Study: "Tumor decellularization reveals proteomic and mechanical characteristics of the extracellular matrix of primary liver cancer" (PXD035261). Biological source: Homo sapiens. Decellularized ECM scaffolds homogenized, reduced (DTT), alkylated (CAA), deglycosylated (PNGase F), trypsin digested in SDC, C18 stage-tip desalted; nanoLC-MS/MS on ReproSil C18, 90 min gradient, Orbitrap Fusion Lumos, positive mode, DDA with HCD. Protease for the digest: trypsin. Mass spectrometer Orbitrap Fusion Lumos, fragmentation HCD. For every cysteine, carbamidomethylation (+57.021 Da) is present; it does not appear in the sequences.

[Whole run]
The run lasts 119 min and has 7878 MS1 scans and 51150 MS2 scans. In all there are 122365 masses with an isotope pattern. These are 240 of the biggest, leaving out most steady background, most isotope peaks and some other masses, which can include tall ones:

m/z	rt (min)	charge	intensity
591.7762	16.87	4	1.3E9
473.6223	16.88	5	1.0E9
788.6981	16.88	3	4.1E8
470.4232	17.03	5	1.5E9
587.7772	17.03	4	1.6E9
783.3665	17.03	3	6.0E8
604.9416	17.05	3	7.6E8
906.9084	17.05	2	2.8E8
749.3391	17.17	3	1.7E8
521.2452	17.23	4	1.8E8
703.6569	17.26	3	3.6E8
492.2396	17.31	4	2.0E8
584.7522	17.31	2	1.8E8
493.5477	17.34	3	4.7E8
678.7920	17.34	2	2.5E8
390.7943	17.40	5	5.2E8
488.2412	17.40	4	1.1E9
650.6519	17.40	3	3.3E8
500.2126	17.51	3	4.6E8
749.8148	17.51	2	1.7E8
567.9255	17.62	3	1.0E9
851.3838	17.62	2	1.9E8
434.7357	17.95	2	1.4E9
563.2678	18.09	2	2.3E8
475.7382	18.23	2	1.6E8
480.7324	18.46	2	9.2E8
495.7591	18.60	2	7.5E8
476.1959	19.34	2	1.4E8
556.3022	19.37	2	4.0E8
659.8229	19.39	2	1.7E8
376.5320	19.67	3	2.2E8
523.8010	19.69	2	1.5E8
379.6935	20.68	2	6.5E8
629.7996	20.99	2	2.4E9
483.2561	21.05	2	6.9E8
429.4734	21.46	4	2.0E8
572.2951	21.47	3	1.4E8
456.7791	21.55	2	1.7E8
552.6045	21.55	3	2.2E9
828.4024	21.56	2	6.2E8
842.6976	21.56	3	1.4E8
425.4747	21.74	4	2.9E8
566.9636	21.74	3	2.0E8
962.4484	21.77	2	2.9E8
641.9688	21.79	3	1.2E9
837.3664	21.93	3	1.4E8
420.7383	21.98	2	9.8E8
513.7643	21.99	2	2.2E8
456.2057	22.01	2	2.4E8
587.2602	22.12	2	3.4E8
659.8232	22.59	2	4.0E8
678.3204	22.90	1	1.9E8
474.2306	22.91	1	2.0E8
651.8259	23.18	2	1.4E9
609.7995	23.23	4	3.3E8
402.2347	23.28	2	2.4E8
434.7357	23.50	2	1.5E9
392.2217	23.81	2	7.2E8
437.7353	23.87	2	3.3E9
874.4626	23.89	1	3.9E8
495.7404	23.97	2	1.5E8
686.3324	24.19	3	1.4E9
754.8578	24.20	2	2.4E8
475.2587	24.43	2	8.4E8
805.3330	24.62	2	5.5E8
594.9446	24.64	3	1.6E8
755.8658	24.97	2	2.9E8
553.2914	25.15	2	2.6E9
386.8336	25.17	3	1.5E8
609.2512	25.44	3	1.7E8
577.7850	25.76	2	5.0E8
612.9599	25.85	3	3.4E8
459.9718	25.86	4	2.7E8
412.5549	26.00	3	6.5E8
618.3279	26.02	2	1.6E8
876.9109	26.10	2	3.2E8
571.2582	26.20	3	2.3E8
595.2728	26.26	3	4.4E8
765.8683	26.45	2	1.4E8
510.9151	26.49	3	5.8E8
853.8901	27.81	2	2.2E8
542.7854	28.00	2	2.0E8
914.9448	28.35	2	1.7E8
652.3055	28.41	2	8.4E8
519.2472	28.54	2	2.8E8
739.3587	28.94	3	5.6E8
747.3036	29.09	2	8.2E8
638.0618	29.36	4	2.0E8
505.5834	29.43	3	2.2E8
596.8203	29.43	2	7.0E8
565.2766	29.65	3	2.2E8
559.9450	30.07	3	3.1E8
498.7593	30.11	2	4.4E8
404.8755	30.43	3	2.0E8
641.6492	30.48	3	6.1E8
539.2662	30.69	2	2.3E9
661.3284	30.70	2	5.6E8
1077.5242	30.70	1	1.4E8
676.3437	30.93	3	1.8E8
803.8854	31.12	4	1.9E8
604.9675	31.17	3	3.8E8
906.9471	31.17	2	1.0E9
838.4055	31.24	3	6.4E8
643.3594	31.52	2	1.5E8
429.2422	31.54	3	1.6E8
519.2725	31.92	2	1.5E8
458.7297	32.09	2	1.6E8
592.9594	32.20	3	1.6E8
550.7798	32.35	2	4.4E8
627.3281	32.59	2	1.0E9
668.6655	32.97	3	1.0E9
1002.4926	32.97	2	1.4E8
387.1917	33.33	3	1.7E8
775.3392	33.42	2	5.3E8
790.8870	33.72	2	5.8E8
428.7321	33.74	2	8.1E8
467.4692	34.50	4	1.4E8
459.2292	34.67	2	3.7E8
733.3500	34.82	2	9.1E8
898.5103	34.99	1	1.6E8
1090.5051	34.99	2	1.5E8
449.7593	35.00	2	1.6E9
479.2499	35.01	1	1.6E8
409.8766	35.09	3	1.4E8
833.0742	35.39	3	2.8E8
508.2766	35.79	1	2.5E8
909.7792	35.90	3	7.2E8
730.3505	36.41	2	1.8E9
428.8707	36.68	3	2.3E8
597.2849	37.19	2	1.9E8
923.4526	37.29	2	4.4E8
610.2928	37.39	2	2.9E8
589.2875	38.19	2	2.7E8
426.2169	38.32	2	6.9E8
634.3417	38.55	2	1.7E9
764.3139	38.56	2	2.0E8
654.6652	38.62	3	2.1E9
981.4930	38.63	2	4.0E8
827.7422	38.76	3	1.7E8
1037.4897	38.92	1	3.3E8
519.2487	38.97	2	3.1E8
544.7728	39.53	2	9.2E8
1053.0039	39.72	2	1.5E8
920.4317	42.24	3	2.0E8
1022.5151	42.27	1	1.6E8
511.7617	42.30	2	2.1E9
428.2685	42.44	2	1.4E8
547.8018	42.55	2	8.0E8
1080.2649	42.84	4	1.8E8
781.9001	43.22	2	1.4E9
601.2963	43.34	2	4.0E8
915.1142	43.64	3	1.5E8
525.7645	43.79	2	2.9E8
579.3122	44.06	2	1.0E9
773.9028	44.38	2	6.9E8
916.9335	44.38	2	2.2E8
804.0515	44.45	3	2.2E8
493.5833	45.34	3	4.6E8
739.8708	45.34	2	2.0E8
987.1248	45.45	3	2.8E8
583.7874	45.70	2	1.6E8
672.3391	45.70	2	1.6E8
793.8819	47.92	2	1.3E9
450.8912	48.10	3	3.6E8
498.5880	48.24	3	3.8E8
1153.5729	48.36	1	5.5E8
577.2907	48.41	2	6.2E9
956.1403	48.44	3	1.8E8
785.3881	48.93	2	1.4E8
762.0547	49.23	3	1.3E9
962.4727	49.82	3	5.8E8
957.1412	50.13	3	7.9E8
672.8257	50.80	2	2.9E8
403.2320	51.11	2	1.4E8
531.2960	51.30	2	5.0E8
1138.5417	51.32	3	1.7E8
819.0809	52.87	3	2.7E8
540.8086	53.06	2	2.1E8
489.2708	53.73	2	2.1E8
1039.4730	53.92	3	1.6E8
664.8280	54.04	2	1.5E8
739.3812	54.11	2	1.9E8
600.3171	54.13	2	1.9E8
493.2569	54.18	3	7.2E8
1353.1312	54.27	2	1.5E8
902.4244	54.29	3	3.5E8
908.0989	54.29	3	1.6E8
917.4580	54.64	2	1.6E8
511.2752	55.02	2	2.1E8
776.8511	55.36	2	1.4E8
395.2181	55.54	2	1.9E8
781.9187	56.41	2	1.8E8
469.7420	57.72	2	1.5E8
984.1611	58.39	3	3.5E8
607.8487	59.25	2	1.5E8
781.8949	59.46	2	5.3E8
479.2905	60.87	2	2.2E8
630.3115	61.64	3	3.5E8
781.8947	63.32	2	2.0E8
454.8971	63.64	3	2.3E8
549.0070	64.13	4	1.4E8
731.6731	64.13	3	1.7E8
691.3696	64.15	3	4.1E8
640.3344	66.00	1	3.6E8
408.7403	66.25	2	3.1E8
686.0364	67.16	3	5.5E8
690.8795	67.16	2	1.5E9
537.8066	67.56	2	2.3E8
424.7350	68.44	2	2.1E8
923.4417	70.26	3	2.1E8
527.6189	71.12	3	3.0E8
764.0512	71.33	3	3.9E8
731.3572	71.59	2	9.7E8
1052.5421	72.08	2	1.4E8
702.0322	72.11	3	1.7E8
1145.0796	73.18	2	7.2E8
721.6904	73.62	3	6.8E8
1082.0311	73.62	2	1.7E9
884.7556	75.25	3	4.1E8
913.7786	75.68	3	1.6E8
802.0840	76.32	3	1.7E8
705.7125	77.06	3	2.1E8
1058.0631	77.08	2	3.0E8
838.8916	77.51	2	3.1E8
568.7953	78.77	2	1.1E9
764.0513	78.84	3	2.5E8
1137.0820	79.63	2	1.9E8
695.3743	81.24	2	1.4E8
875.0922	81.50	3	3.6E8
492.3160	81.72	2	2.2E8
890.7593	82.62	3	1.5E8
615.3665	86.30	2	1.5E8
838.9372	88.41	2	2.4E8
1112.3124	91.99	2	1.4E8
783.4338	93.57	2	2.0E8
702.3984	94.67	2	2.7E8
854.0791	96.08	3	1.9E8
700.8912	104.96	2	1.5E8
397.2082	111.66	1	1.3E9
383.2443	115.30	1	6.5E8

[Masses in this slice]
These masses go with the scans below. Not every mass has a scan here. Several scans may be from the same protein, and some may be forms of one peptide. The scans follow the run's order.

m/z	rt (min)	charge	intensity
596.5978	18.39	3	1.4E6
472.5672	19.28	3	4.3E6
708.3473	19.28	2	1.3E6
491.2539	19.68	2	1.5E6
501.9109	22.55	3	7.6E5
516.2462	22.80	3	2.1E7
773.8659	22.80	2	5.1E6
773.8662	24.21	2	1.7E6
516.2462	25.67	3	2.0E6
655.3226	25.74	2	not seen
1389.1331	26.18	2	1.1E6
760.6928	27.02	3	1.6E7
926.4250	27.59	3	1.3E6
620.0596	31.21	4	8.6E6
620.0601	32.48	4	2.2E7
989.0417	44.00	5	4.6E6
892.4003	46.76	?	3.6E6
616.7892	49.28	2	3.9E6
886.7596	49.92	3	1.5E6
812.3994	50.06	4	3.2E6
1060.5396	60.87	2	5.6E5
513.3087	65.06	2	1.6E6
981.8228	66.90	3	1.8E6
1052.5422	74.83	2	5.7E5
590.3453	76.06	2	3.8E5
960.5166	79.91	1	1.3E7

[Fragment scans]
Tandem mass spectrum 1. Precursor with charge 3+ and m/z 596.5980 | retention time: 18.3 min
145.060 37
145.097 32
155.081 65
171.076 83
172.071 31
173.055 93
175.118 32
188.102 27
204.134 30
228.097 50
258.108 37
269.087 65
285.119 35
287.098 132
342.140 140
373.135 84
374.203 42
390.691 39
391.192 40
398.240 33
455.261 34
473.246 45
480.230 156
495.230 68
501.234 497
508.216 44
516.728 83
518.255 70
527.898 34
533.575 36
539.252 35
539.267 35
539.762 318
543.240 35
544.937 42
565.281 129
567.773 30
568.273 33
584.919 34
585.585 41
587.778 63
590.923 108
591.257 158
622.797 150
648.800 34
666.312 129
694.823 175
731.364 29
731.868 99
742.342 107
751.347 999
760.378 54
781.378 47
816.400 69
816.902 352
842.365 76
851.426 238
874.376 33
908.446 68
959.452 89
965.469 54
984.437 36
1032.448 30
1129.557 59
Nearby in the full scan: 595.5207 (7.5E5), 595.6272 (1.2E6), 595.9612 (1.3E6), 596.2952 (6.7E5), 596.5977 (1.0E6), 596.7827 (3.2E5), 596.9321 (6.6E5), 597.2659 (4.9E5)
Assigned peaks: {"204.134": "y2", "374.203": "y4", "518.255": "y6", "959.452": "y10", "480.230": "y10++", "1129.557": "y12", "565.281": "y12++", "622.797": "y13++", "666.312": "y14++", "694.823": "y15++", "751.347": "y16++", "173.055": "b2", "287.098": "b3", "501.234": "y6-NH3", "742.342": "y16-H2O++", "269.087": "b3-H2O", "145.060": "a2", "590.923": "parent-NH3+++", "171.076": "P[+15.9949]G internal", "172.071": "GN internal", "228.097": "NP[+15.9949] internal", "258.108": "P[+15.9949]GS internal", "285.119": "GNP[+15.9949] internal", "342.140": "GNP[+15.9949]G internal", "373.135": "P[+15.9949]GSD internal", "543.240": "P[+15.9949]GSDGL internal", "591.257": "parent-NH3+++ iso1"}
Proposed peptide: DGNP[+15.9949]GSDGLP[+15.9949]GRDGSP[+15.9949]GGK (confidence 0.75) / other (confidence 0.25)
Protein: Collagen alpha-1(III) chain (COL3A1, P02461), if the peptide is right

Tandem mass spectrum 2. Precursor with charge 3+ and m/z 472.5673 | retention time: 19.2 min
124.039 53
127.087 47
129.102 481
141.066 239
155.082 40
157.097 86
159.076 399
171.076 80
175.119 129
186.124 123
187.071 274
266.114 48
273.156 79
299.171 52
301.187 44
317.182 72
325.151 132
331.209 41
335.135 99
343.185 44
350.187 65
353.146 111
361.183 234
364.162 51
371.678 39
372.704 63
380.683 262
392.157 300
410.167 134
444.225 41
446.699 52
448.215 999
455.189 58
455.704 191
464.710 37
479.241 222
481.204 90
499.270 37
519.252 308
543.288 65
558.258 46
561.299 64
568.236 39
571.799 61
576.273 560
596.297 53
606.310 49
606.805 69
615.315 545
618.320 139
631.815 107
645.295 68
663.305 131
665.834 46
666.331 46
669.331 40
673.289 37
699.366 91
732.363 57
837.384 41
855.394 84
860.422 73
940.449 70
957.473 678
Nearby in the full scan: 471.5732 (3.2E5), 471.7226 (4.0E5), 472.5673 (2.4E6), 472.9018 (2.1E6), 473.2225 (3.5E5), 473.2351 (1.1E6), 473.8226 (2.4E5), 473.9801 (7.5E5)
Assigned peaks: {"175.119": "y1", "361.183": "y3", "448.215": "y4", "561.299": "y5", "618.320": "y6", "732.363": "y7", "860.422": "y9", "957.473": "y10", "479.241": "y10++", "543.288": "y11++", "571.799": "y12++", "615.315": "y13++", "187.071": "b2", "855.394": "b10", "940.449": "y10-NH3", "606.310": "y13-H2O++", "606.805": "y13-NH3++", "837.384": "b10-H2O", "519.252": "b12-H2O++", "159.076": "a2", "127.087": "PG-CO internal", "155.082": "PG internal", "186.124": "GK internal", "273.156": "SGK internal"}
Proposed peptide: GESGKPGANGLSGER (confidence 0.99)
Protein: Collagen alpha-1(III) chain (COL3A1, P02461)

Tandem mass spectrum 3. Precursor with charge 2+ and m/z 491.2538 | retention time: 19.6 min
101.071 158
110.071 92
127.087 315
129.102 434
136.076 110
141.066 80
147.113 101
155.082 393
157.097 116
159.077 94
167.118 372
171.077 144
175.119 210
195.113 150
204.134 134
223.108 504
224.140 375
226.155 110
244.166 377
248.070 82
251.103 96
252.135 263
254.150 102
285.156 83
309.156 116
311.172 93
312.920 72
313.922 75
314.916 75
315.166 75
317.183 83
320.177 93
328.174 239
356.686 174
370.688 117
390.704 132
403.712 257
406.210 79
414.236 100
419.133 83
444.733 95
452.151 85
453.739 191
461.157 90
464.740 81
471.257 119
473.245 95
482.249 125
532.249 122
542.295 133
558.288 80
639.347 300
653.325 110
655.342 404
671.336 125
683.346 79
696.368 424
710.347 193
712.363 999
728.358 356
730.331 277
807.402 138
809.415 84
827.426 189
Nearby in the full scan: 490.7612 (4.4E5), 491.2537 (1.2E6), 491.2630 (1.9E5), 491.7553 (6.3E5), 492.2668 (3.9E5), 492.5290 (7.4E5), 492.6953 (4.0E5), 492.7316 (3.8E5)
Assigned peaks: {"147.113": "y1", "204.134": "y2", "317.183": "y3", "414.236": "y4", "471.257": "y5", "558.288": "y6", "671.336": "y7", "728.358": "y8", "827.426": "y9", "155.082": "b2", "254.150": "b3", "311.172": "b4", "129.102": "y1-H2O", "653.325": "y7-H2O", "710.347": "y8-H2O", "809.415": "y9-H2O", "453.739": "y10-H2O++", "406.210": "b5-H2O", "127.087": "a2", "226.155": "a3", "482.249": "parent-H2O++"}
Proposed peptide: GPVGP[+15.9949]SGPP[+15.9949]GK (confidence 0.70) / other (confidence 0.30)
Protein: Collagen alpha-1(III) chain (COL3A1, P02461), if the peptide is right

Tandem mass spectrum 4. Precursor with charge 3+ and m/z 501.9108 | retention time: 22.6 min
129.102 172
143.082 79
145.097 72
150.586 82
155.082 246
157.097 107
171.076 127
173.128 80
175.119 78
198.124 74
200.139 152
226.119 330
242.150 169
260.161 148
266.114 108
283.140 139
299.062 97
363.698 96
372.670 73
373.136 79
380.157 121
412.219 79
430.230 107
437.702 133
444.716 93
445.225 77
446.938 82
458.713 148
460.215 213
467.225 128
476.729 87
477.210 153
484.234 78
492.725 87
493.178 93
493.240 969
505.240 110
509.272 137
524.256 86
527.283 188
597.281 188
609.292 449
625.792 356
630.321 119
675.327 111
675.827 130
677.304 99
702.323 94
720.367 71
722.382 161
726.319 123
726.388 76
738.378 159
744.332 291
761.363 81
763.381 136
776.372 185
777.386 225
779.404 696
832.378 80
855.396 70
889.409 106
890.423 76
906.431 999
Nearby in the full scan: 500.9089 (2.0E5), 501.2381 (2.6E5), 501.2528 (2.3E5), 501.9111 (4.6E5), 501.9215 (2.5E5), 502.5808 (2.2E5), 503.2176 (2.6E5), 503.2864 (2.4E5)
Assigned peaks: {"855.396": "y9", "476.729": "y10++", "505.240": "y11++", "597.281": "y13++", "625.792": "y14++", "675.327": "y15++", "155.082": "b2", "675.827": "y15++ iso1"}
Proposed peptide: GPVGPSGPPGKDGTSGH (confidence 0.85) / other (confidence 0.15)
Protein: Collagen alpha-1(III) chain (COL3A1, P02461)

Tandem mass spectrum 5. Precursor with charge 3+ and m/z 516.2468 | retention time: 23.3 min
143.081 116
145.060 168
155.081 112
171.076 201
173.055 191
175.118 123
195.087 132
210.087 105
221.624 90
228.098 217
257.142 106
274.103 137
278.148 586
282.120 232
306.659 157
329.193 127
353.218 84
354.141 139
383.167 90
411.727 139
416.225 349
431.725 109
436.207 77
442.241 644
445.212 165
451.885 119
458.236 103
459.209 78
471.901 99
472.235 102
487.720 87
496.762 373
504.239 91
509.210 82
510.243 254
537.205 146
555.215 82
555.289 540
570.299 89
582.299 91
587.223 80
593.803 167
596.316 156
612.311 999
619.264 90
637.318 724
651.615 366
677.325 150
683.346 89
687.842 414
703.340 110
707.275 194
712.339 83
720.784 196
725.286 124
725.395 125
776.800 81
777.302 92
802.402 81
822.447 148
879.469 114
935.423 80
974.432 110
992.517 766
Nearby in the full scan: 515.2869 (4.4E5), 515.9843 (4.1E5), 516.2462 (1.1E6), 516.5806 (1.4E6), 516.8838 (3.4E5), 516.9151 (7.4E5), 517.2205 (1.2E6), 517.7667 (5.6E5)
Assigned peaks: {"175.118": "y1", "329.193": "y3", "442.241": "y4", "221.624": "y4++", "555.289": "y5", "278.148": "y5++", "612.311": "y6", "306.659": "y6++", "725.395": "y7", "822.447": "y8", "411.727": "y8++", "879.469": "y9", "992.517": "y10", "496.762": "y10++", "593.803": "y12++", "637.318": "y13++", "687.842": "y14++", "173.055": "b2", "274.103": "b3", "555.215": "b6", "725.286": "b8", "935.423": "b10", "431.725": "y9-NH3++", "537.205": "b6-H2O", "707.275": "b8-H2O", "354.141": "b8-H2O++", "459.209": "b10-H2O++", "974.432": "b11-H2O", "487.720": "b11-H2O++", "145.060": "a2", "510.243": "parent-H2O+++", "143.081": "P[+15.9949]G-CO internal", "155.081": "GP internal", "171.076": "P[+15.9949]G internal", "195.087": "GH internal", "282.120": "SGH internal", "383.167": "TSGH internal"}
Proposed peptide: DGTSGHP[+15.9949]GPIGP[+15.9949]P[+15.9949]GPR (confidence 0.90)
Protein: Collagen alpha-1(III) chain (COL3A1, P02461)

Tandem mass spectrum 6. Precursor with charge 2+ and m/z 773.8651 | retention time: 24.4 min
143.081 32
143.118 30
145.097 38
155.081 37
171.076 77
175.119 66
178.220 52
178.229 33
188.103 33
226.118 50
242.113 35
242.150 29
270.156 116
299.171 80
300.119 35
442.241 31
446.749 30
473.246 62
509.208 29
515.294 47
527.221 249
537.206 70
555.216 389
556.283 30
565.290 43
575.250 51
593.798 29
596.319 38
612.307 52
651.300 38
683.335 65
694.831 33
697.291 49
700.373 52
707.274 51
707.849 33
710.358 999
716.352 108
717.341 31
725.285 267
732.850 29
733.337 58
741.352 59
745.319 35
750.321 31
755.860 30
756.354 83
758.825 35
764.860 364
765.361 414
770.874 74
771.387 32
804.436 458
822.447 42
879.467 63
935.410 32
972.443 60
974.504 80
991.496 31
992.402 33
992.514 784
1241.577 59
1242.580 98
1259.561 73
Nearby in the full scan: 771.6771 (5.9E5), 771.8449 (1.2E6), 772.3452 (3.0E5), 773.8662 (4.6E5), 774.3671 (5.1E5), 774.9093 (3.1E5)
Assigned peaks: {"175.119": "y1", "442.241": "y4", "612.307": "y6", "822.447": "y8", "879.467": "y9", "992.514": "y10", "565.290": "y11++", "593.798": "y12++", "716.352": "y15++", "555.216": "b6", "725.285": "b8", "537.206": "b6-H2O", "707.274": "b8-H2O", "527.221": "a6", "697.291": "a8", "764.860": "parent-H2O++", "143.081": "P[+15.9949]G-CO internal", "155.081": "GP internal", "171.076": "P[+15.9949]G internal", "765.361": "parent-H2O++ iso1"}
Proposed peptide: DGTSGHP[+15.9949]GPIGP[+15.9949]P[+15.9949]GPR (confidence 0.30) / DGTSGHP[+15.9949]GPIGPP[+15.9949]GP[+15.9949]R (confidence 0.20) / DGTSGHP[+15.9949]GPIGP[+15.9949]PGP[+15.9949]R (confidence 0.20) / other (confidence 0.30)
Positional isomers that this scan does not fully resolve.
Protein: Collagen alpha-1(III) chain (COL3A1, P02461), if the peptide is right

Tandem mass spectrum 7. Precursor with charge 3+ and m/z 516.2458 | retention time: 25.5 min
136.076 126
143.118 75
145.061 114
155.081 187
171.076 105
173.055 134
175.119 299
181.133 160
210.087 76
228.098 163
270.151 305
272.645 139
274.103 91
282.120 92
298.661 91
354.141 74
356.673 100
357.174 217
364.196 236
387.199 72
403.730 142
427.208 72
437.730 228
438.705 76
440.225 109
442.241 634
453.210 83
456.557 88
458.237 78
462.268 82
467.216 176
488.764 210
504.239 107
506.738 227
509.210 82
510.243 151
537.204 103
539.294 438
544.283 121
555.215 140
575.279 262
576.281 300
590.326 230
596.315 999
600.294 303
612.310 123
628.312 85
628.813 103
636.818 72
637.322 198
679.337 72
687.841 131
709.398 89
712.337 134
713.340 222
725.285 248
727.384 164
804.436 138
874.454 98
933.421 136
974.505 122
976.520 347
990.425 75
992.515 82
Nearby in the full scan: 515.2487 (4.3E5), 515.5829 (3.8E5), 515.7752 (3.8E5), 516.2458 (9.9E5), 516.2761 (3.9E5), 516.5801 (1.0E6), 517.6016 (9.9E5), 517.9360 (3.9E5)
Same precursor as scan 5, but 2 min later. A modification may sit on another residue here, which would move the fragments between the two sites. Shared peaks include that scan's b3, b6, b8, y1, y4, y10, y13++ and y14++.
Assigned peaks: {"175.119": "y1", "442.241": "y4", "539.294": "y5", "270.151": "y5++", "596.315": "y6", "298.661": "y6++", "709.398": "y7", "992.515": "y10", "637.322": "y13++", "687.841": "y14++", "173.055": "b2", "274.103": "b3", "555.215": "b6", "725.285": "b8", "628.312": "y13-H2O++", "537.204": "b6-H2O", "354.141": "b8-H2O++", "990.425": "b11-H2O", "145.061": "a2", "510.243": "parent-H2O+++", "155.081": "GP internal", "171.076": "P[+15.9949]G internal", "282.120": "SGH internal", "628.813": "y13-H2O++ iso1"}
Proposed peptide: DGTSGHP[+15.9949]GP[+15.9949]IGPP[+15.9949]GPR (confidence 0.65) / other (confidence 0.35)
Protein: Collagen alpha-1(III) chain (COL3A1, P02461), if the peptide is right

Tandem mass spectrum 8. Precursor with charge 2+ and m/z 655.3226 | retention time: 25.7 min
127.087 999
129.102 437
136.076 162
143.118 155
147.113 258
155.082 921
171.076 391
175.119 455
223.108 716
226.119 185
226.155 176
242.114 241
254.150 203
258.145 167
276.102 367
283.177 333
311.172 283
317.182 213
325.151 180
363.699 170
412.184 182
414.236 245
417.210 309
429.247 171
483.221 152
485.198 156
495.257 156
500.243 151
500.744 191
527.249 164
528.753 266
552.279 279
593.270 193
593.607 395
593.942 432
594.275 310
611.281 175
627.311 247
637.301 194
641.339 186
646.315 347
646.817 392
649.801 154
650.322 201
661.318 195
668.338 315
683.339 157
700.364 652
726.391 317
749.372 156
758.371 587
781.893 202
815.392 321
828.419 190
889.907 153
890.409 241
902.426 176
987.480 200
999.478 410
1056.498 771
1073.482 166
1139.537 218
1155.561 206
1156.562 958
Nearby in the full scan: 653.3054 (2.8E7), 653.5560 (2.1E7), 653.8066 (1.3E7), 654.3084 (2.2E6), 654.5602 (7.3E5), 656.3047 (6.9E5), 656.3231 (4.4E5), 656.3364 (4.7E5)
Compared with scan 4, the neutral mass is about 194.08 Da lighter. Recurring here: that scan's b2. Moved by the same mass, divided by the ion's charge: that scan's y9 to 661.318 (y7 here), y13++ to 500.243 (y11++ here), y14++ to 528.753 (y12++ here).
Assigned peaks: {"661.318": "y7", "758.371": "y8", "815.392": "y9", "902.426": "y10", "999.478": "y11", "500.243": "y11++", "1056.498": "y12", "528.753": "y12++", "1155.561": "y13", "155.082": "b2", "254.150": "b3", "311.172": "b4", "495.257": "b6", "552.279": "b7", "127.087": "a2", "226.155": "a3", "283.177": "a4", "646.315": "parent-H2O++", "646.817": "parent-NH3++", "242.114": "GPS internal"}
Proposed peptide: GPVGPSGPPGKDGTS (confidence 0.99)
Protein: Collagen alpha-1(III) chain (COL3A1, P02461)

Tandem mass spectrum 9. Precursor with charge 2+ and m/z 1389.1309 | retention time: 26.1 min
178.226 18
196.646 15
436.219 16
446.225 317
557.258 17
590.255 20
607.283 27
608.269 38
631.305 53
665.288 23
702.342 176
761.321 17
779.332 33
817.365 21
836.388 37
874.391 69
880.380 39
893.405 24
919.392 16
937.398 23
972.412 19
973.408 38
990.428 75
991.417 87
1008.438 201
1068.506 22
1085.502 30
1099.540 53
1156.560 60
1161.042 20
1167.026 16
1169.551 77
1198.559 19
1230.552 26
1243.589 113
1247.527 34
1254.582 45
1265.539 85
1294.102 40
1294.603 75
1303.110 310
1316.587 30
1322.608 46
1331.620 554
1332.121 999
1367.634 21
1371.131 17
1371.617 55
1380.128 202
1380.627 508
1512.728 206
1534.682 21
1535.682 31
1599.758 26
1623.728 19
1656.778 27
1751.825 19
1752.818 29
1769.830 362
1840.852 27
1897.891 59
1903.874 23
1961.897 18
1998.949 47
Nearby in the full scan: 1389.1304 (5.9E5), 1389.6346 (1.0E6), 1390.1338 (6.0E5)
Assigned peaks: {"446.225": "y4", "631.305": "y6", "702.342": "y7", "817.365": "y8", "874.391": "y9", "1099.540": "y11", "1156.560": "y12", "1243.589": "y13", "1512.728": "y16", "1599.758": "y17", "1656.778": "y18", "1769.830": "y19", "1840.852": "y20", "1897.891": "y21", "1998.949": "y22", "1085.502": "y24++", "1169.551": "y26++", "1254.582": "y28++", "1303.110": "y29++", "1331.620": "y30++", "608.269": "b7", "665.288": "b8", "779.332": "b9", "880.380": "b10", "937.398": "b11", "1008.438": "b12", "1265.539": "b15", "1534.682": "b18", "1903.874": "b22", "557.258": "y5-NH3", "1751.825": "y19-H2O", "1752.818": "y19-NH3", "1161.042": "y26-NH3++", "1294.102": "y29-H2O++", "1294.603": "y29-NH3++", "1322.608": "y30-H2O++", "590.255": "b7-H2O", "761.321": "b9-H2O", "919.392": "b11-H2O", "990.428": "b12-H2O", "991.417": "b12-NH3", "1247.527": "b15-H2O", "1380.128": "parent-H2O++", "1380.627": "parent-NH3++", "436.219": "PP[+15.9949]GPA internal", "1332.121": "y30++ iso1", "1535.682": "b18 iso1"}
Proposed peptide: DGPP[+15.9949]GPAGNTGAP[+15.9949]GSP[+15.9949]GVSGPKGDAGQP[+15.9949]GEK (confidence 0.75) / other (confidence 0.25)
Protein: Collagen alpha-1(III) chain (COL3A1, P02461), if the peptide is right

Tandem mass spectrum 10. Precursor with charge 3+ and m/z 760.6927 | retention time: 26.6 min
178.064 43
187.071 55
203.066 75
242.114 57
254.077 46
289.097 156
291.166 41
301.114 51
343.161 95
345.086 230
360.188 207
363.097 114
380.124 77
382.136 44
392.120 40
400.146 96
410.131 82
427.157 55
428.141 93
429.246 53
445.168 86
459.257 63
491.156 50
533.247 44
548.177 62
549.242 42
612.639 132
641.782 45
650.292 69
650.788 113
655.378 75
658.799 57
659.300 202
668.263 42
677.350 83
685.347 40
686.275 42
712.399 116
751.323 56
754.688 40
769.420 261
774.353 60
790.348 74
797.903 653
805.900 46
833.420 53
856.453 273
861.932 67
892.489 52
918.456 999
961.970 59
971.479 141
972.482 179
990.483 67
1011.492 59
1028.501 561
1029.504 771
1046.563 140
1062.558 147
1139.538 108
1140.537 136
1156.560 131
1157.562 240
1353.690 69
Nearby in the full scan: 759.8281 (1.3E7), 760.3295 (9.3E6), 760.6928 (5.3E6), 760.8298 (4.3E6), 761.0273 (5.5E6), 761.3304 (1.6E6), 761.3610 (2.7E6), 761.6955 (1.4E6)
Assigned peaks: {"429.246": "y5", "892.489": "y10", "1062.558": "y12", "1353.690": "y15", "677.350": "y15++", "797.903": "y18++", "833.420": "y19++", "861.932": "y20++", "918.456": "y21++", "961.970": "y22++", "990.483": "y23++", "187.071": "b2", "301.114": "b3", "445.168": "b5", "686.275": "b8", "427.157": "b5-H2O", "428.141": "b5-NH3", "668.263": "b8-H2O", "754.688": "parent-H2O+++", "1140.537": "parent++", "242.114": "P[+15.9949]GA internal", "533.247": "P[+15.9949]GAPGH internal"}
Proposed peptide: GENGSP[+15.9949]GAP[+15.9949]GAPGHP[+15.9949]GPP[+15.9949]GPVGPAGK (confidence 0.15) / GENGSP[+15.9949]GAP[+15.9949]GAP[+15.9949]GHPGPP[+15.9949]GPVGPAGK (confidence 0.15) / other (confidence 0.70)
Positional isomers that this scan does not fully resolve.
Protein: Collagen alpha-1(III) chain (COL3A1, P02461), if the peptide is right

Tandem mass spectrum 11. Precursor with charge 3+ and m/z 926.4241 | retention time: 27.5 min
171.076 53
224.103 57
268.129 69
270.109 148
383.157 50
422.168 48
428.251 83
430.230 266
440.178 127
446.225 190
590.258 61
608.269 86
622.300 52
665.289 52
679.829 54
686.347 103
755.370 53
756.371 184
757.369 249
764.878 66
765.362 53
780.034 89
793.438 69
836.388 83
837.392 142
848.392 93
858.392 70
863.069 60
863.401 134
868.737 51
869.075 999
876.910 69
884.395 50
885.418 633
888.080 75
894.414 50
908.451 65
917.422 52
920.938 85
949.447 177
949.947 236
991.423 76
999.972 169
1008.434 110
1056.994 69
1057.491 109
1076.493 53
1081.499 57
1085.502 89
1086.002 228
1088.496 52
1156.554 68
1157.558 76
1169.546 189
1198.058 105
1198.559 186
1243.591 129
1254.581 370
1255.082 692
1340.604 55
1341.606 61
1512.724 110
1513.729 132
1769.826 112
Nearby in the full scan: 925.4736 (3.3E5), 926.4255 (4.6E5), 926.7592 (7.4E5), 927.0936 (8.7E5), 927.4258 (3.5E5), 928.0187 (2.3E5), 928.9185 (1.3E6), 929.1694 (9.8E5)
Assigned peaks: {"430.230": "y4", "686.347": "y7", "858.392": "y9", "1156.554": "y12", "1243.591": "y13", "622.300": "y13++", "1512.724": "y16", "1769.826": "y19", "885.418": "y19++", "920.938": "y20++", "949.447": "y21++", "999.972": "y22++", "1056.994": "y23++", "1085.502": "y24++", "1169.546": "y26++", "1198.058": "y27++", "1254.581": "y28++", "869.075": "y29+++", "888.080": "y30+++", "270.109": "b3", "383.157": "b4", "440.178": "b5", "608.269": "b7", "665.289": "b8", "1008.434": "b12", "876.910": "y19-NH3++", "1076.493": "y24-H2O++", "422.168": "b5-H2O", "590.258": "b7-H2O", "171.076": "P[+15.9949]G internal", "268.129": "GPP[+15.9949] internal", "949.947": "y21++ iso1", "1057.491": "y23++ iso1", "1086.002": "y24++ iso1", "1157.558": "y12 iso1", "1198.559": "y27++ iso1", "1255.082": "y28++ iso1", "1513.729": "y16 iso1"}
Proposed peptide: DGPP[+15.9949]GPAGNTGAP[+15.9949]GSP[+15.9949]GVSGP[+15.9949]KGDAGQPGEK (confidence 0.70) / other (confidence 0.30)
Protein: Collagen alpha-1(III) chain (COL3A1, P02461), if the peptide is right

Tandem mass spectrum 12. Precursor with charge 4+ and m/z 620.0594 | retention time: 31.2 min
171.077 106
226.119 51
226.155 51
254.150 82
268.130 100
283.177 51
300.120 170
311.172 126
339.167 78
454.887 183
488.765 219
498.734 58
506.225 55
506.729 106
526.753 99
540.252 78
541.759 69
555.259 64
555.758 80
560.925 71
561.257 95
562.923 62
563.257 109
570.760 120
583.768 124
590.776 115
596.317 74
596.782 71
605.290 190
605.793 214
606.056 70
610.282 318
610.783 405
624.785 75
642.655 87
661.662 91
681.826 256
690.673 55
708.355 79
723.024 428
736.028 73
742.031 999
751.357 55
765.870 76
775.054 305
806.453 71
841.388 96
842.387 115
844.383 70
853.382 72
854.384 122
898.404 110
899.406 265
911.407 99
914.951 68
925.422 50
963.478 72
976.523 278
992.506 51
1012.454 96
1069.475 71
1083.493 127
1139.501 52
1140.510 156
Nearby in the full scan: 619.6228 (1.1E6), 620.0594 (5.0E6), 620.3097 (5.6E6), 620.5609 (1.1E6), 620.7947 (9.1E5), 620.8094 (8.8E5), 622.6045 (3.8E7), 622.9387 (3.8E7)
Assigned peaks: {"596.317": "y6", "806.453": "y8", "976.523": "y10", "488.765": "y10++", "708.355": "y15++", "765.870": "y16++", "914.951": "y19++", "963.478": "y20++", "642.655": "y20+++", "661.662": "y21+++", "690.673": "y22+++", "723.024": "y23+++", "742.031": "y24+++", "775.054": "y25+++", "254.150": "b3", "311.172": "b4", "751.357": "b17++", "736.028": "b25+++", "226.155": "a3", "283.177": "a4", "268.130": "GPP[+15.9949] internal", "339.167": "PSGP internal"}
Proposed peptide: GPVGPSGPP[+15.9949]GKDGTSGHP[+15.9949]GPIGPP[+15.9949]GPR (confidence 0.65) / other (confidence 0.35)
Protein: Collagen alpha-1(III) chain (COL3A1, P02461), if the peptide is right

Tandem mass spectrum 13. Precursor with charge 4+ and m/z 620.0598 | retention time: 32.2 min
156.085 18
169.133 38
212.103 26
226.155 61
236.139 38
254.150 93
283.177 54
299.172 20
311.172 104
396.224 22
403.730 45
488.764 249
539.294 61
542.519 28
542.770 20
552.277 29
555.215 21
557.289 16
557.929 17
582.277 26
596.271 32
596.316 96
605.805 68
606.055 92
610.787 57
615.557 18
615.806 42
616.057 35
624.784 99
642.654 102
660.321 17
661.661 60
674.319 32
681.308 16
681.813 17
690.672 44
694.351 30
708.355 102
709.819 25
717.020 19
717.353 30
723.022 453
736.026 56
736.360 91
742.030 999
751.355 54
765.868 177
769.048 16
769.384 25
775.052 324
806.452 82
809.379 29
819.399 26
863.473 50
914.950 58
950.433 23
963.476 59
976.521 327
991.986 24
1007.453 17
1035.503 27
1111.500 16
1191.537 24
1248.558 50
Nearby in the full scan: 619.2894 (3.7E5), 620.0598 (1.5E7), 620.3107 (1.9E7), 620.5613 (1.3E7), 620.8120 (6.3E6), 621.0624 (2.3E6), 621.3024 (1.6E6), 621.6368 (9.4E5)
Against scan 8, this peptide measures about 1167.58 Da heavier. The peaks in common include scan 8's b3, b4 and b7.
Assigned peaks: {"539.294": "y5", "596.316": "y6", "806.452": "y8", "403.730": "y8++", "863.473": "y9", "976.521": "y10", "488.764": "y10++", "557.289": "y11++", "708.355": "y15++", "765.868": "y16++", "914.950": "y19++", "963.476": "y20++", "642.654": "y20+++", "991.986": "y21++", "661.661": "y21+++", "1035.503": "y22++", "690.672": "y22+++", "723.022": "y23+++", "742.030": "y24+++", "775.052": "y25+++", "605.805": "y26++++", "254.150": "b3", "311.172": "b4", "552.277": "b7", "819.399": "b10", "751.355": "b17++", "557.929": "b19+++", "717.020": "b24+++", "736.026": "b25+++", "236.139": "b3-H2O", "674.319": "b16-NH3++", "226.155": "a3", "283.177": "a4", "615.557": "parent-H2O++++", "615.806": "parent-NH3++++", "299.172": "P[+15.9949]GK internal", "396.224": "PP[+15.9949]GK internal", "606.055": "y26++++ iso1", "616.057": "parent-NH3++++ iso1", "717.353": "b24+++ iso1", "736.360": "b25+++ iso1"}
Proposed peptide: GPVGPSGPP[+15.9949]GKDGTSGHP[+15.9949]GPIGPP[+15.9949]GPR (confidence 0.65) / other (confidence 0.35)
Protein: Collagen alpha-1(III) chain (COL3A1, P02461), if the peptide is right

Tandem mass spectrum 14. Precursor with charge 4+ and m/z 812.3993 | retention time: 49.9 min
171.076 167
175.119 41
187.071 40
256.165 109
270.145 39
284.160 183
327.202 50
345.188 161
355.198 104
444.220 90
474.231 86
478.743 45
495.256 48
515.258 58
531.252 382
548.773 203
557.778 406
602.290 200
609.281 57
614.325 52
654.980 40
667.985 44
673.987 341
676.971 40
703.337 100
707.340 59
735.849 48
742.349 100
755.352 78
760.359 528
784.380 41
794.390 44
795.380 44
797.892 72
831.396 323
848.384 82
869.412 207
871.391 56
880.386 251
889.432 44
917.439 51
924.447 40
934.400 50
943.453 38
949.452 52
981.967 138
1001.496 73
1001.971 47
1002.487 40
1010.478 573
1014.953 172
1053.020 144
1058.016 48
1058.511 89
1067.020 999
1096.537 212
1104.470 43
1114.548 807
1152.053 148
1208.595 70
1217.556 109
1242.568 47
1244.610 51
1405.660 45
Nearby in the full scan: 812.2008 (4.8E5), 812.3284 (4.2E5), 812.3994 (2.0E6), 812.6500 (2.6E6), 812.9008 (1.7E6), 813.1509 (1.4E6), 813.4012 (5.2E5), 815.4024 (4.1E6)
Assigned peaks: {"175.119": "y1", "345.188": "y3", "474.231": "y4", "531.252": "y5", "602.290": "y6", "703.337": "y7", "760.359": "y8", "831.396": "y9", "1001.496": "y11", "1114.548": "y12", "557.778": "y12++", "614.325": "y13++", "187.071": "b2", "871.391": "b10", "707.340": "b15++", "735.849": "b16++", "784.380": "b17++", "869.412": "b19++", "981.967": "b21++", "654.980": "b21+++", "1010.478": "b22++", "673.987": "b22+++", "1067.020": "b23++", "1152.053": "b25++", "1208.595": "b26++", "742.349": "y8-H2O", "1096.537": "y12-H2O", "548.773": "y12-H2O++", "1001.971": "b22-NH3++", "1058.016": "b23-H2O++", "1058.511": "b23-NH3++", "171.076": "P[+15.9949]G internal", "284.160": "GLP[+15.9949] internal", "355.198": "P[+15.9949]GLA internal"}
Proposed peptide: GESGKP[+15.9949]GANGLSGERGPP[+15.9949]GPQGLP[+15.9949]GLAGTAGEP[+15.9949]GR (confidence 0.65) / other (confidence 0.35)
Protein: Collagen alpha-1(III) chain (COL3A1, P02461), if the peptide is right

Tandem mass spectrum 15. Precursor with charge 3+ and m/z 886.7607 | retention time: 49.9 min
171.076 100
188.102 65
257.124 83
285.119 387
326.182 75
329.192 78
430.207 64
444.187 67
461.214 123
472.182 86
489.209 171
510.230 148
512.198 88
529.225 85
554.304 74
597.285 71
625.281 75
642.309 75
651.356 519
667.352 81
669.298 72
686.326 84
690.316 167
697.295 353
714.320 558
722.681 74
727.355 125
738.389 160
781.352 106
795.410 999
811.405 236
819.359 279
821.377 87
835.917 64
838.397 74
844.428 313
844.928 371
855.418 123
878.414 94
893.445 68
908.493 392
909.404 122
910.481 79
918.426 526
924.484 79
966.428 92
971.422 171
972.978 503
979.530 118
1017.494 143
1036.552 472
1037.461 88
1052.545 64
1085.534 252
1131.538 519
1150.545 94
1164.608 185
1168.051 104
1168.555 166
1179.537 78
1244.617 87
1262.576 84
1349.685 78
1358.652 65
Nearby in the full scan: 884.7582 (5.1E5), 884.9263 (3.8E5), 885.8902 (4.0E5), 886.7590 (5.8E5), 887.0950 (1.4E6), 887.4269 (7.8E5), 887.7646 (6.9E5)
Assigned peaks: {"329.192": "y3", "554.304": "y6", "651.356": "y7", "326.182": "y7++", "738.389": "y8", "795.410": "y9", "908.493": "y10", "979.530": "y11", "1036.552": "y12", "1164.608": "y13", "1349.685": "y15", "844.428": "y19++", "972.978": "y22++", "1085.534": "y25++", "489.209": "b5", "714.320": "b8", "971.422": "b11", "835.917": "y19-NH3++", "472.182": "b5-NH3", "697.295": "b8-NH3", "461.214": "a5", "686.326": "a8", "171.076": "P[+15.9949]G internal", "257.124": "QQ internal", "285.119": "P[+15.9949]GN internal", "510.230": "P[+15.9949]GNPGA internal", "844.928": "y19++ iso1"}
Proposed peptide: GFP[+15.9949]GNPGAP[+15.9949]GSP[+15.9949]GPAGQQGAIGSPGPAGPR (confidence 0.35) / other (confidence 0.65)
Protein: Collagen alpha-1(III) chain (COL3A1, P02461), if the peptide is right

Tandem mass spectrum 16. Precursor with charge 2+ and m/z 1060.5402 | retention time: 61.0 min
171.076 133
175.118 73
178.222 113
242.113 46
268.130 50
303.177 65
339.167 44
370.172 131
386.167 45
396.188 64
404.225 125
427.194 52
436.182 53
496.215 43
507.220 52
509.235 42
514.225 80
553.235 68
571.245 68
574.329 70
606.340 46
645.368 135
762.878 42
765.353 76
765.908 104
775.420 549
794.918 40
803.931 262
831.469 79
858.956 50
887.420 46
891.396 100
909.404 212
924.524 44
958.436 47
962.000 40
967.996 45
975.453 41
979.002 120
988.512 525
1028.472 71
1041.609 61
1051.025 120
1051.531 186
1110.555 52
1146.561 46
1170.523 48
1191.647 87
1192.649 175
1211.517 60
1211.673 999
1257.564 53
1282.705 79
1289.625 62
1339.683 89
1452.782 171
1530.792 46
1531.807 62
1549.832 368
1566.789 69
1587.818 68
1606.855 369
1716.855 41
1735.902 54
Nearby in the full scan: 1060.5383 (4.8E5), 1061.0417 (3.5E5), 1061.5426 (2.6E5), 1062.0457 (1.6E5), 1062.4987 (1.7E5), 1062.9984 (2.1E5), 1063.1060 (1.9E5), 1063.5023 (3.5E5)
Assigned peaks: nothing assigned
Proposed peptide: unknown

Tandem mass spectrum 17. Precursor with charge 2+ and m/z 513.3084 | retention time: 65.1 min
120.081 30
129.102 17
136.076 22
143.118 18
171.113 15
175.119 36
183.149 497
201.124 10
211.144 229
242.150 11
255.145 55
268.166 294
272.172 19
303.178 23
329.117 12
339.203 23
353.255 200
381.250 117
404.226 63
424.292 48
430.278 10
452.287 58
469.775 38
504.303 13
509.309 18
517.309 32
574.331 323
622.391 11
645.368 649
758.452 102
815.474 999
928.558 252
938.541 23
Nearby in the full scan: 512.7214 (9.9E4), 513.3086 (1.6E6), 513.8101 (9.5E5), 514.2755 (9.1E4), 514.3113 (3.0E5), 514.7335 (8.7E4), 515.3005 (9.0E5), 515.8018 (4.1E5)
Assigned peaks: {"175.119": "y1", "303.178": "y3", "404.226": "y4", "517.309": "y5", "574.331": "y6", "645.368": "y7", "758.452": "y8", "815.474": "y9", "928.558": "y10", "211.144": "b2", "268.166": "b3", "381.250": "b4", "452.287": "b5", "509.309": "b6", "622.391": "b7", "183.149": "a2", "353.255": "a4", "424.292": "a5", "504.303": "parent-H2O++", "143.118": "LG-CO internal", "171.113": "LG internal", "242.150": "GIA internal"}
Proposed peptide: PLGIAGITGAR (confidence 0.99)
Protein: Collagen alpha-1(III) chain (COL3A1, P02461)

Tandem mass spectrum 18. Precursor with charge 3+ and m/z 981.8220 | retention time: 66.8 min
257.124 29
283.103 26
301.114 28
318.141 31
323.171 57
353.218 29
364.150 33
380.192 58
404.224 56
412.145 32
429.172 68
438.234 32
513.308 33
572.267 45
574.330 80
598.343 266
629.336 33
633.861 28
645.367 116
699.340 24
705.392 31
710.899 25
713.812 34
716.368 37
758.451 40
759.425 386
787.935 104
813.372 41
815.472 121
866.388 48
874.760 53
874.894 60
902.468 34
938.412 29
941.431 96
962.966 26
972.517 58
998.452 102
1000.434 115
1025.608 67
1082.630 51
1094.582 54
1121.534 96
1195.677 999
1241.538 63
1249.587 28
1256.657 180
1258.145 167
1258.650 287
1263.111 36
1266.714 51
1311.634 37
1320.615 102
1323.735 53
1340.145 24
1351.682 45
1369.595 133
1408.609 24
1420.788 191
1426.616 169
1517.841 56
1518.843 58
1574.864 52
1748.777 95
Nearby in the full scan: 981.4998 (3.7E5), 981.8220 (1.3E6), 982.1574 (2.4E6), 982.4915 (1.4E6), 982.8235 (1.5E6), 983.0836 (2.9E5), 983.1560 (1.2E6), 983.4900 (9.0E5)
Relative to scan 17, this peptide measures about 1917.84 Da heavier. The peaks in common include scan 17's y4, y6, y7, y8 and y9.
Assigned peaks: {"404.224": "y4", "574.330": "y6", "645.367": "y7", "758.451": "y8", "815.472": "y9", "1025.608": "y11", "513.308": "y11++", "1082.630": "y12", "1195.677": "y13", "598.343": "y13++", "1266.714": "y14", "633.861": "y14++", "1323.735": "y15", "1420.788": "y16", "710.899": "y16++", "1517.841": "y17", "759.425": "y17++", "1574.864": "y18", "787.935": "y18++", "972.517": "y22++", "1258.145": "y28++", "301.114": "b4", "429.172": "b5", "1000.434": "b11", "1241.538": "b14", "1369.595": "b15", "1426.616": "b16", "713.812": "b16++", "1748.777": "b20", "874.894": "b20++", "283.103": "b4-H2O", "412.145": "b5-NH3", "1408.609": "b16-H2O", "866.388": "b20-NH3++", "257.124": "AGQ internal", "323.171": "PPGA internal", "380.192": "QGPP internal", "438.234": "P[+15.9949]GPLG internal", "572.267": "P[+15.9949]GEKGS internal", "1258.650": "y28++ iso1", "1518.843": "y17 iso1"}
Proposed peptide: GDAGQP[+15.9949]GEKGSP[+15.9949]GAQGPPGAP[+15.9949]GPLGIAGITGAR (confidence 0.70) / other (confidence 0.30)
Protein: Collagen alpha-1(III) chain (COL3A1, P02461), if the peptide is right

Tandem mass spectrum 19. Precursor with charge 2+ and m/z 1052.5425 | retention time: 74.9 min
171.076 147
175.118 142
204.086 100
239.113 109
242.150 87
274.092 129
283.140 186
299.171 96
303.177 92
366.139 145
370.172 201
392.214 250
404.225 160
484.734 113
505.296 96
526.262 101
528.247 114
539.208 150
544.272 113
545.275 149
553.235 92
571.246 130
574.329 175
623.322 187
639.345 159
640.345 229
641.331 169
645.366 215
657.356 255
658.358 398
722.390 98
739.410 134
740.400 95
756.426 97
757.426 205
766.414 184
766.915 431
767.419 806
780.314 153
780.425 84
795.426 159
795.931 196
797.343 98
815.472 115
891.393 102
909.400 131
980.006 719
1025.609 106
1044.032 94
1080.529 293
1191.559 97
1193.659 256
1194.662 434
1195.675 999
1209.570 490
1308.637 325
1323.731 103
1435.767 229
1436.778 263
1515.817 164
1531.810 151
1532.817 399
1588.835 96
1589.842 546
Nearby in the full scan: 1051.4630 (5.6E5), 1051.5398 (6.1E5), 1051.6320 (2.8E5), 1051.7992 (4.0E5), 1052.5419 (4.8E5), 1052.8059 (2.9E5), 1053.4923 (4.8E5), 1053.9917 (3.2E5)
Assigned peaks: {"175.118": "y1", "303.177": "y3", "404.225": "y4", "574.329": "y6", "645.366": "y7", "815.472": "y9", "1025.609": "y11", "1195.675": "y13", "1323.731": "y15", "1436.778": "y16", "767.419": "y17++", "795.931": "y18++", "571.246": "b7", "909.400": "b11", "1515.817": "y17-H2O", "553.235": "b7-H2O", "891.393": "b11-H2O", "1044.032": "parent-NH3++", "242.150": "GIA internal", "283.140": "QGP internal", "299.171": "GIAG internal", "370.172": "P[+15.9949]GAQ internal"}
Proposed peptide: GSP[+15.9949]GAQGPP[+15.9949]GAP[+15.9949]GPLGIAGITGAR (confidence 0.35) / other (confidence 0.65)
Protein: Collagen alpha-1(III) chain (COL3A1, P02461), if the peptide is right

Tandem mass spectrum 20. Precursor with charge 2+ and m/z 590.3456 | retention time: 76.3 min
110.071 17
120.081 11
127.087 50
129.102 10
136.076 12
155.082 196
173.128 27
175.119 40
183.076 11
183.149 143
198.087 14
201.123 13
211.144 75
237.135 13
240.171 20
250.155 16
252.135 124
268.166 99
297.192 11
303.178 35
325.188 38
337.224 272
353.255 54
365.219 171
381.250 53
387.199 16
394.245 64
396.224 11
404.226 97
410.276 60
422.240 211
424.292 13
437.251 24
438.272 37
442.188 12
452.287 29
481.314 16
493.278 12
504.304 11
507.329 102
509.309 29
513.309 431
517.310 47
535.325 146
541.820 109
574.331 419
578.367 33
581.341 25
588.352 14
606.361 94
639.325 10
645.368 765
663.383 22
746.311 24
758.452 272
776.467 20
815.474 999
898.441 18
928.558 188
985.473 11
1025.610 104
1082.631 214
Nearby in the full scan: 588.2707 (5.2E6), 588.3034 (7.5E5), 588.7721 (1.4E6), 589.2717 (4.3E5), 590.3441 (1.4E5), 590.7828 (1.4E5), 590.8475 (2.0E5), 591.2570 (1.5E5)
Compared with scan 17, this peptide measures about 154.07 Da heavier. Recurring here: that scan's y3, y4, y5, y6, y7, y8, y9 and y10. Moved by the same mass: that scan's b2 to 365.219 (b4 here), b3 to 422.240 (b5 here), b4 to 535.325 (b6 here), b5 to 606.361 (b7 here), b6 to 663.383 (b8 here).
Assigned peaks: {"175.119": "y1", "303.178": "y3", "404.226": "y4", "517.310": "y5", "574.331": "y6", "645.368": "y7", "758.452": "y8", "815.474": "y9", "928.558": "y10", "1025.610": "y11", "513.309": "y11++", "1082.631": "y12", "541.820": "y12++", "155.082": "b2", "252.135": "b3", "365.219": "b4", "422.240": "b5", "535.325": "b6", "606.361": "b7", "663.383": "b8", "776.467": "b9", "387.199": "y4-NH3", "504.304": "y11-H2O++", "588.352": "b7-H2O", "127.087": "a2", "337.224": "a4", "394.245": "a5", "507.329": "a6", "578.367": "a7", "581.341": "parent-H2O++", "183.149": "PL-CO internal", "211.144": "PL internal", "268.166": "GPL internal", "325.188": "GPLG internal", "381.250": "PLGI internal", "452.287": "PLGIA internal", "509.309": "PLGIAG internal"}
Proposed peptide: PGPLGIAGITGAR (confidence 0.99)
Protein: Collagen alpha-1(III) chain (COL3A1, P02461)

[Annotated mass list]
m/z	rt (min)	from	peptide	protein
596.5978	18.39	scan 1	DGNP[+15.9949]GSDGLP[+15.9949]GRDGSP[+15.9949]GGK (uncertain)	COL3A1, if the peptide is right
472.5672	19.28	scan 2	GESGKPGANGLSGER	COL3A1
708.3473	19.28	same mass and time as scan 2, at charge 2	GESGKPGANGLSGER	COL3A1
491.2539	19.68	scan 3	GPVGP[+15.9949]SGPP[+15.9949]GK (uncertain)	COL3A1, if the peptide is right
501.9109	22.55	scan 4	GPVGPSGPPGKDGTSGH	COL3A1
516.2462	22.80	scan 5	DGTSGHP[+15.9949]GPIGP[+15.9949]P[+15.9949]GPR	COL3A1
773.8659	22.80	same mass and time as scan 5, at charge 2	DGTSGHP[+15.9949]GPIGP[+15.9949]P[+15.9949]GPR	COL3A1
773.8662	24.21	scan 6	DGTSGHP[+15.9949]GPIGP[+15.9949]P[+15.9949]GPR (only a guess)	COL3A1, if the peptide is right
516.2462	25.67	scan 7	DGTSGHP[+15.9949]GP[+15.9949]IGPP[+15.9949]GPR (uncertain)	COL3A1, if the peptide is right
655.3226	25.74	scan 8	GPVGPSGPPGKDGTS	COL3A1
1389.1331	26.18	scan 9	DGPP[+15.9949]GPAGNTGAP[+15.9949]GSP[+15.9949]GVSGPKGDAGQP[+15.9949]GEK (uncertain)	COL3A1, if the peptide is right
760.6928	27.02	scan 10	GENGSP[+15.9949]GAP[+15.9949]GAPGHP[+15.9949]GPP[+15.9949]GPVGPAGK (only a guess)	COL3A1, if the peptide is right
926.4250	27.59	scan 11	DGPP[+15.9949]GPAGNTGAP[+15.9949]GSP[+15.9949]GVSGP[+15.9949]KGDAGQPGEK (uncertain)	COL3A1, if the peptide is right
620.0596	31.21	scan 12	GPVGPSGPP[+15.9949]GKDGTSGHP[+15.9949]GPIGPP[+15.9949]GPR (uncertain)	COL3A1, if the peptide is right
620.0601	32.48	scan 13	GPVGPSGPP[+15.9949]GKDGTSGHP[+15.9949]GPIGPP[+15.9949]GPR (uncertain)	COL3A1, if the peptide is right
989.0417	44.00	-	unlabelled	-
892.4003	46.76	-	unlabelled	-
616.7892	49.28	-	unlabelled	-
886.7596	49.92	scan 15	GFP[+15.9949]GNPGAP[+15.9949]GSP[+15.9949]GPAGQQGAIGSPGPAGPR (only a guess)	COL3A1, if the peptide is right
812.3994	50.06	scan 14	GESGKP[+15.9949]GANGLSGERGPP[+15.9949]GPQGLP[+15.9949]GLAGTAGEP[+15.9949]GR (uncertain)	COL3A1, if the peptide is right
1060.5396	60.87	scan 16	unlabelled	-
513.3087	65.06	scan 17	PLGIAGITGAR	COL3A1
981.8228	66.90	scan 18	GDAGQP[+15.9949]GEKGSP[+15.9949]GAQGPPGAP[+15.9949]GPLGIAGITGAR (uncertain)	COL3A1, if the peptide is right
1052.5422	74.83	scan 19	GSP[+15.9949]GAQGPP[+15.9949]GAP[+15.9949]GPLGIAGITGAR (only a guess)	COL3A1, if the peptide is right
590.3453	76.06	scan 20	PGPLGIAGITGAR	COL3A1
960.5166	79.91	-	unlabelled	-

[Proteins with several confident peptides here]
- Scans 2, 4, 5, 8, 17 and 20: 6 peptides of Collagen alpha-1(III) chain (COL3A1, P02461). These scans cover residues 944-956, 978-992 and 1140-1166 of its 1466 residues. Scans 1, 3, 6, 7, 9, 10, 11, 12, 13, 14, 15, 18 and 19 may belong here too.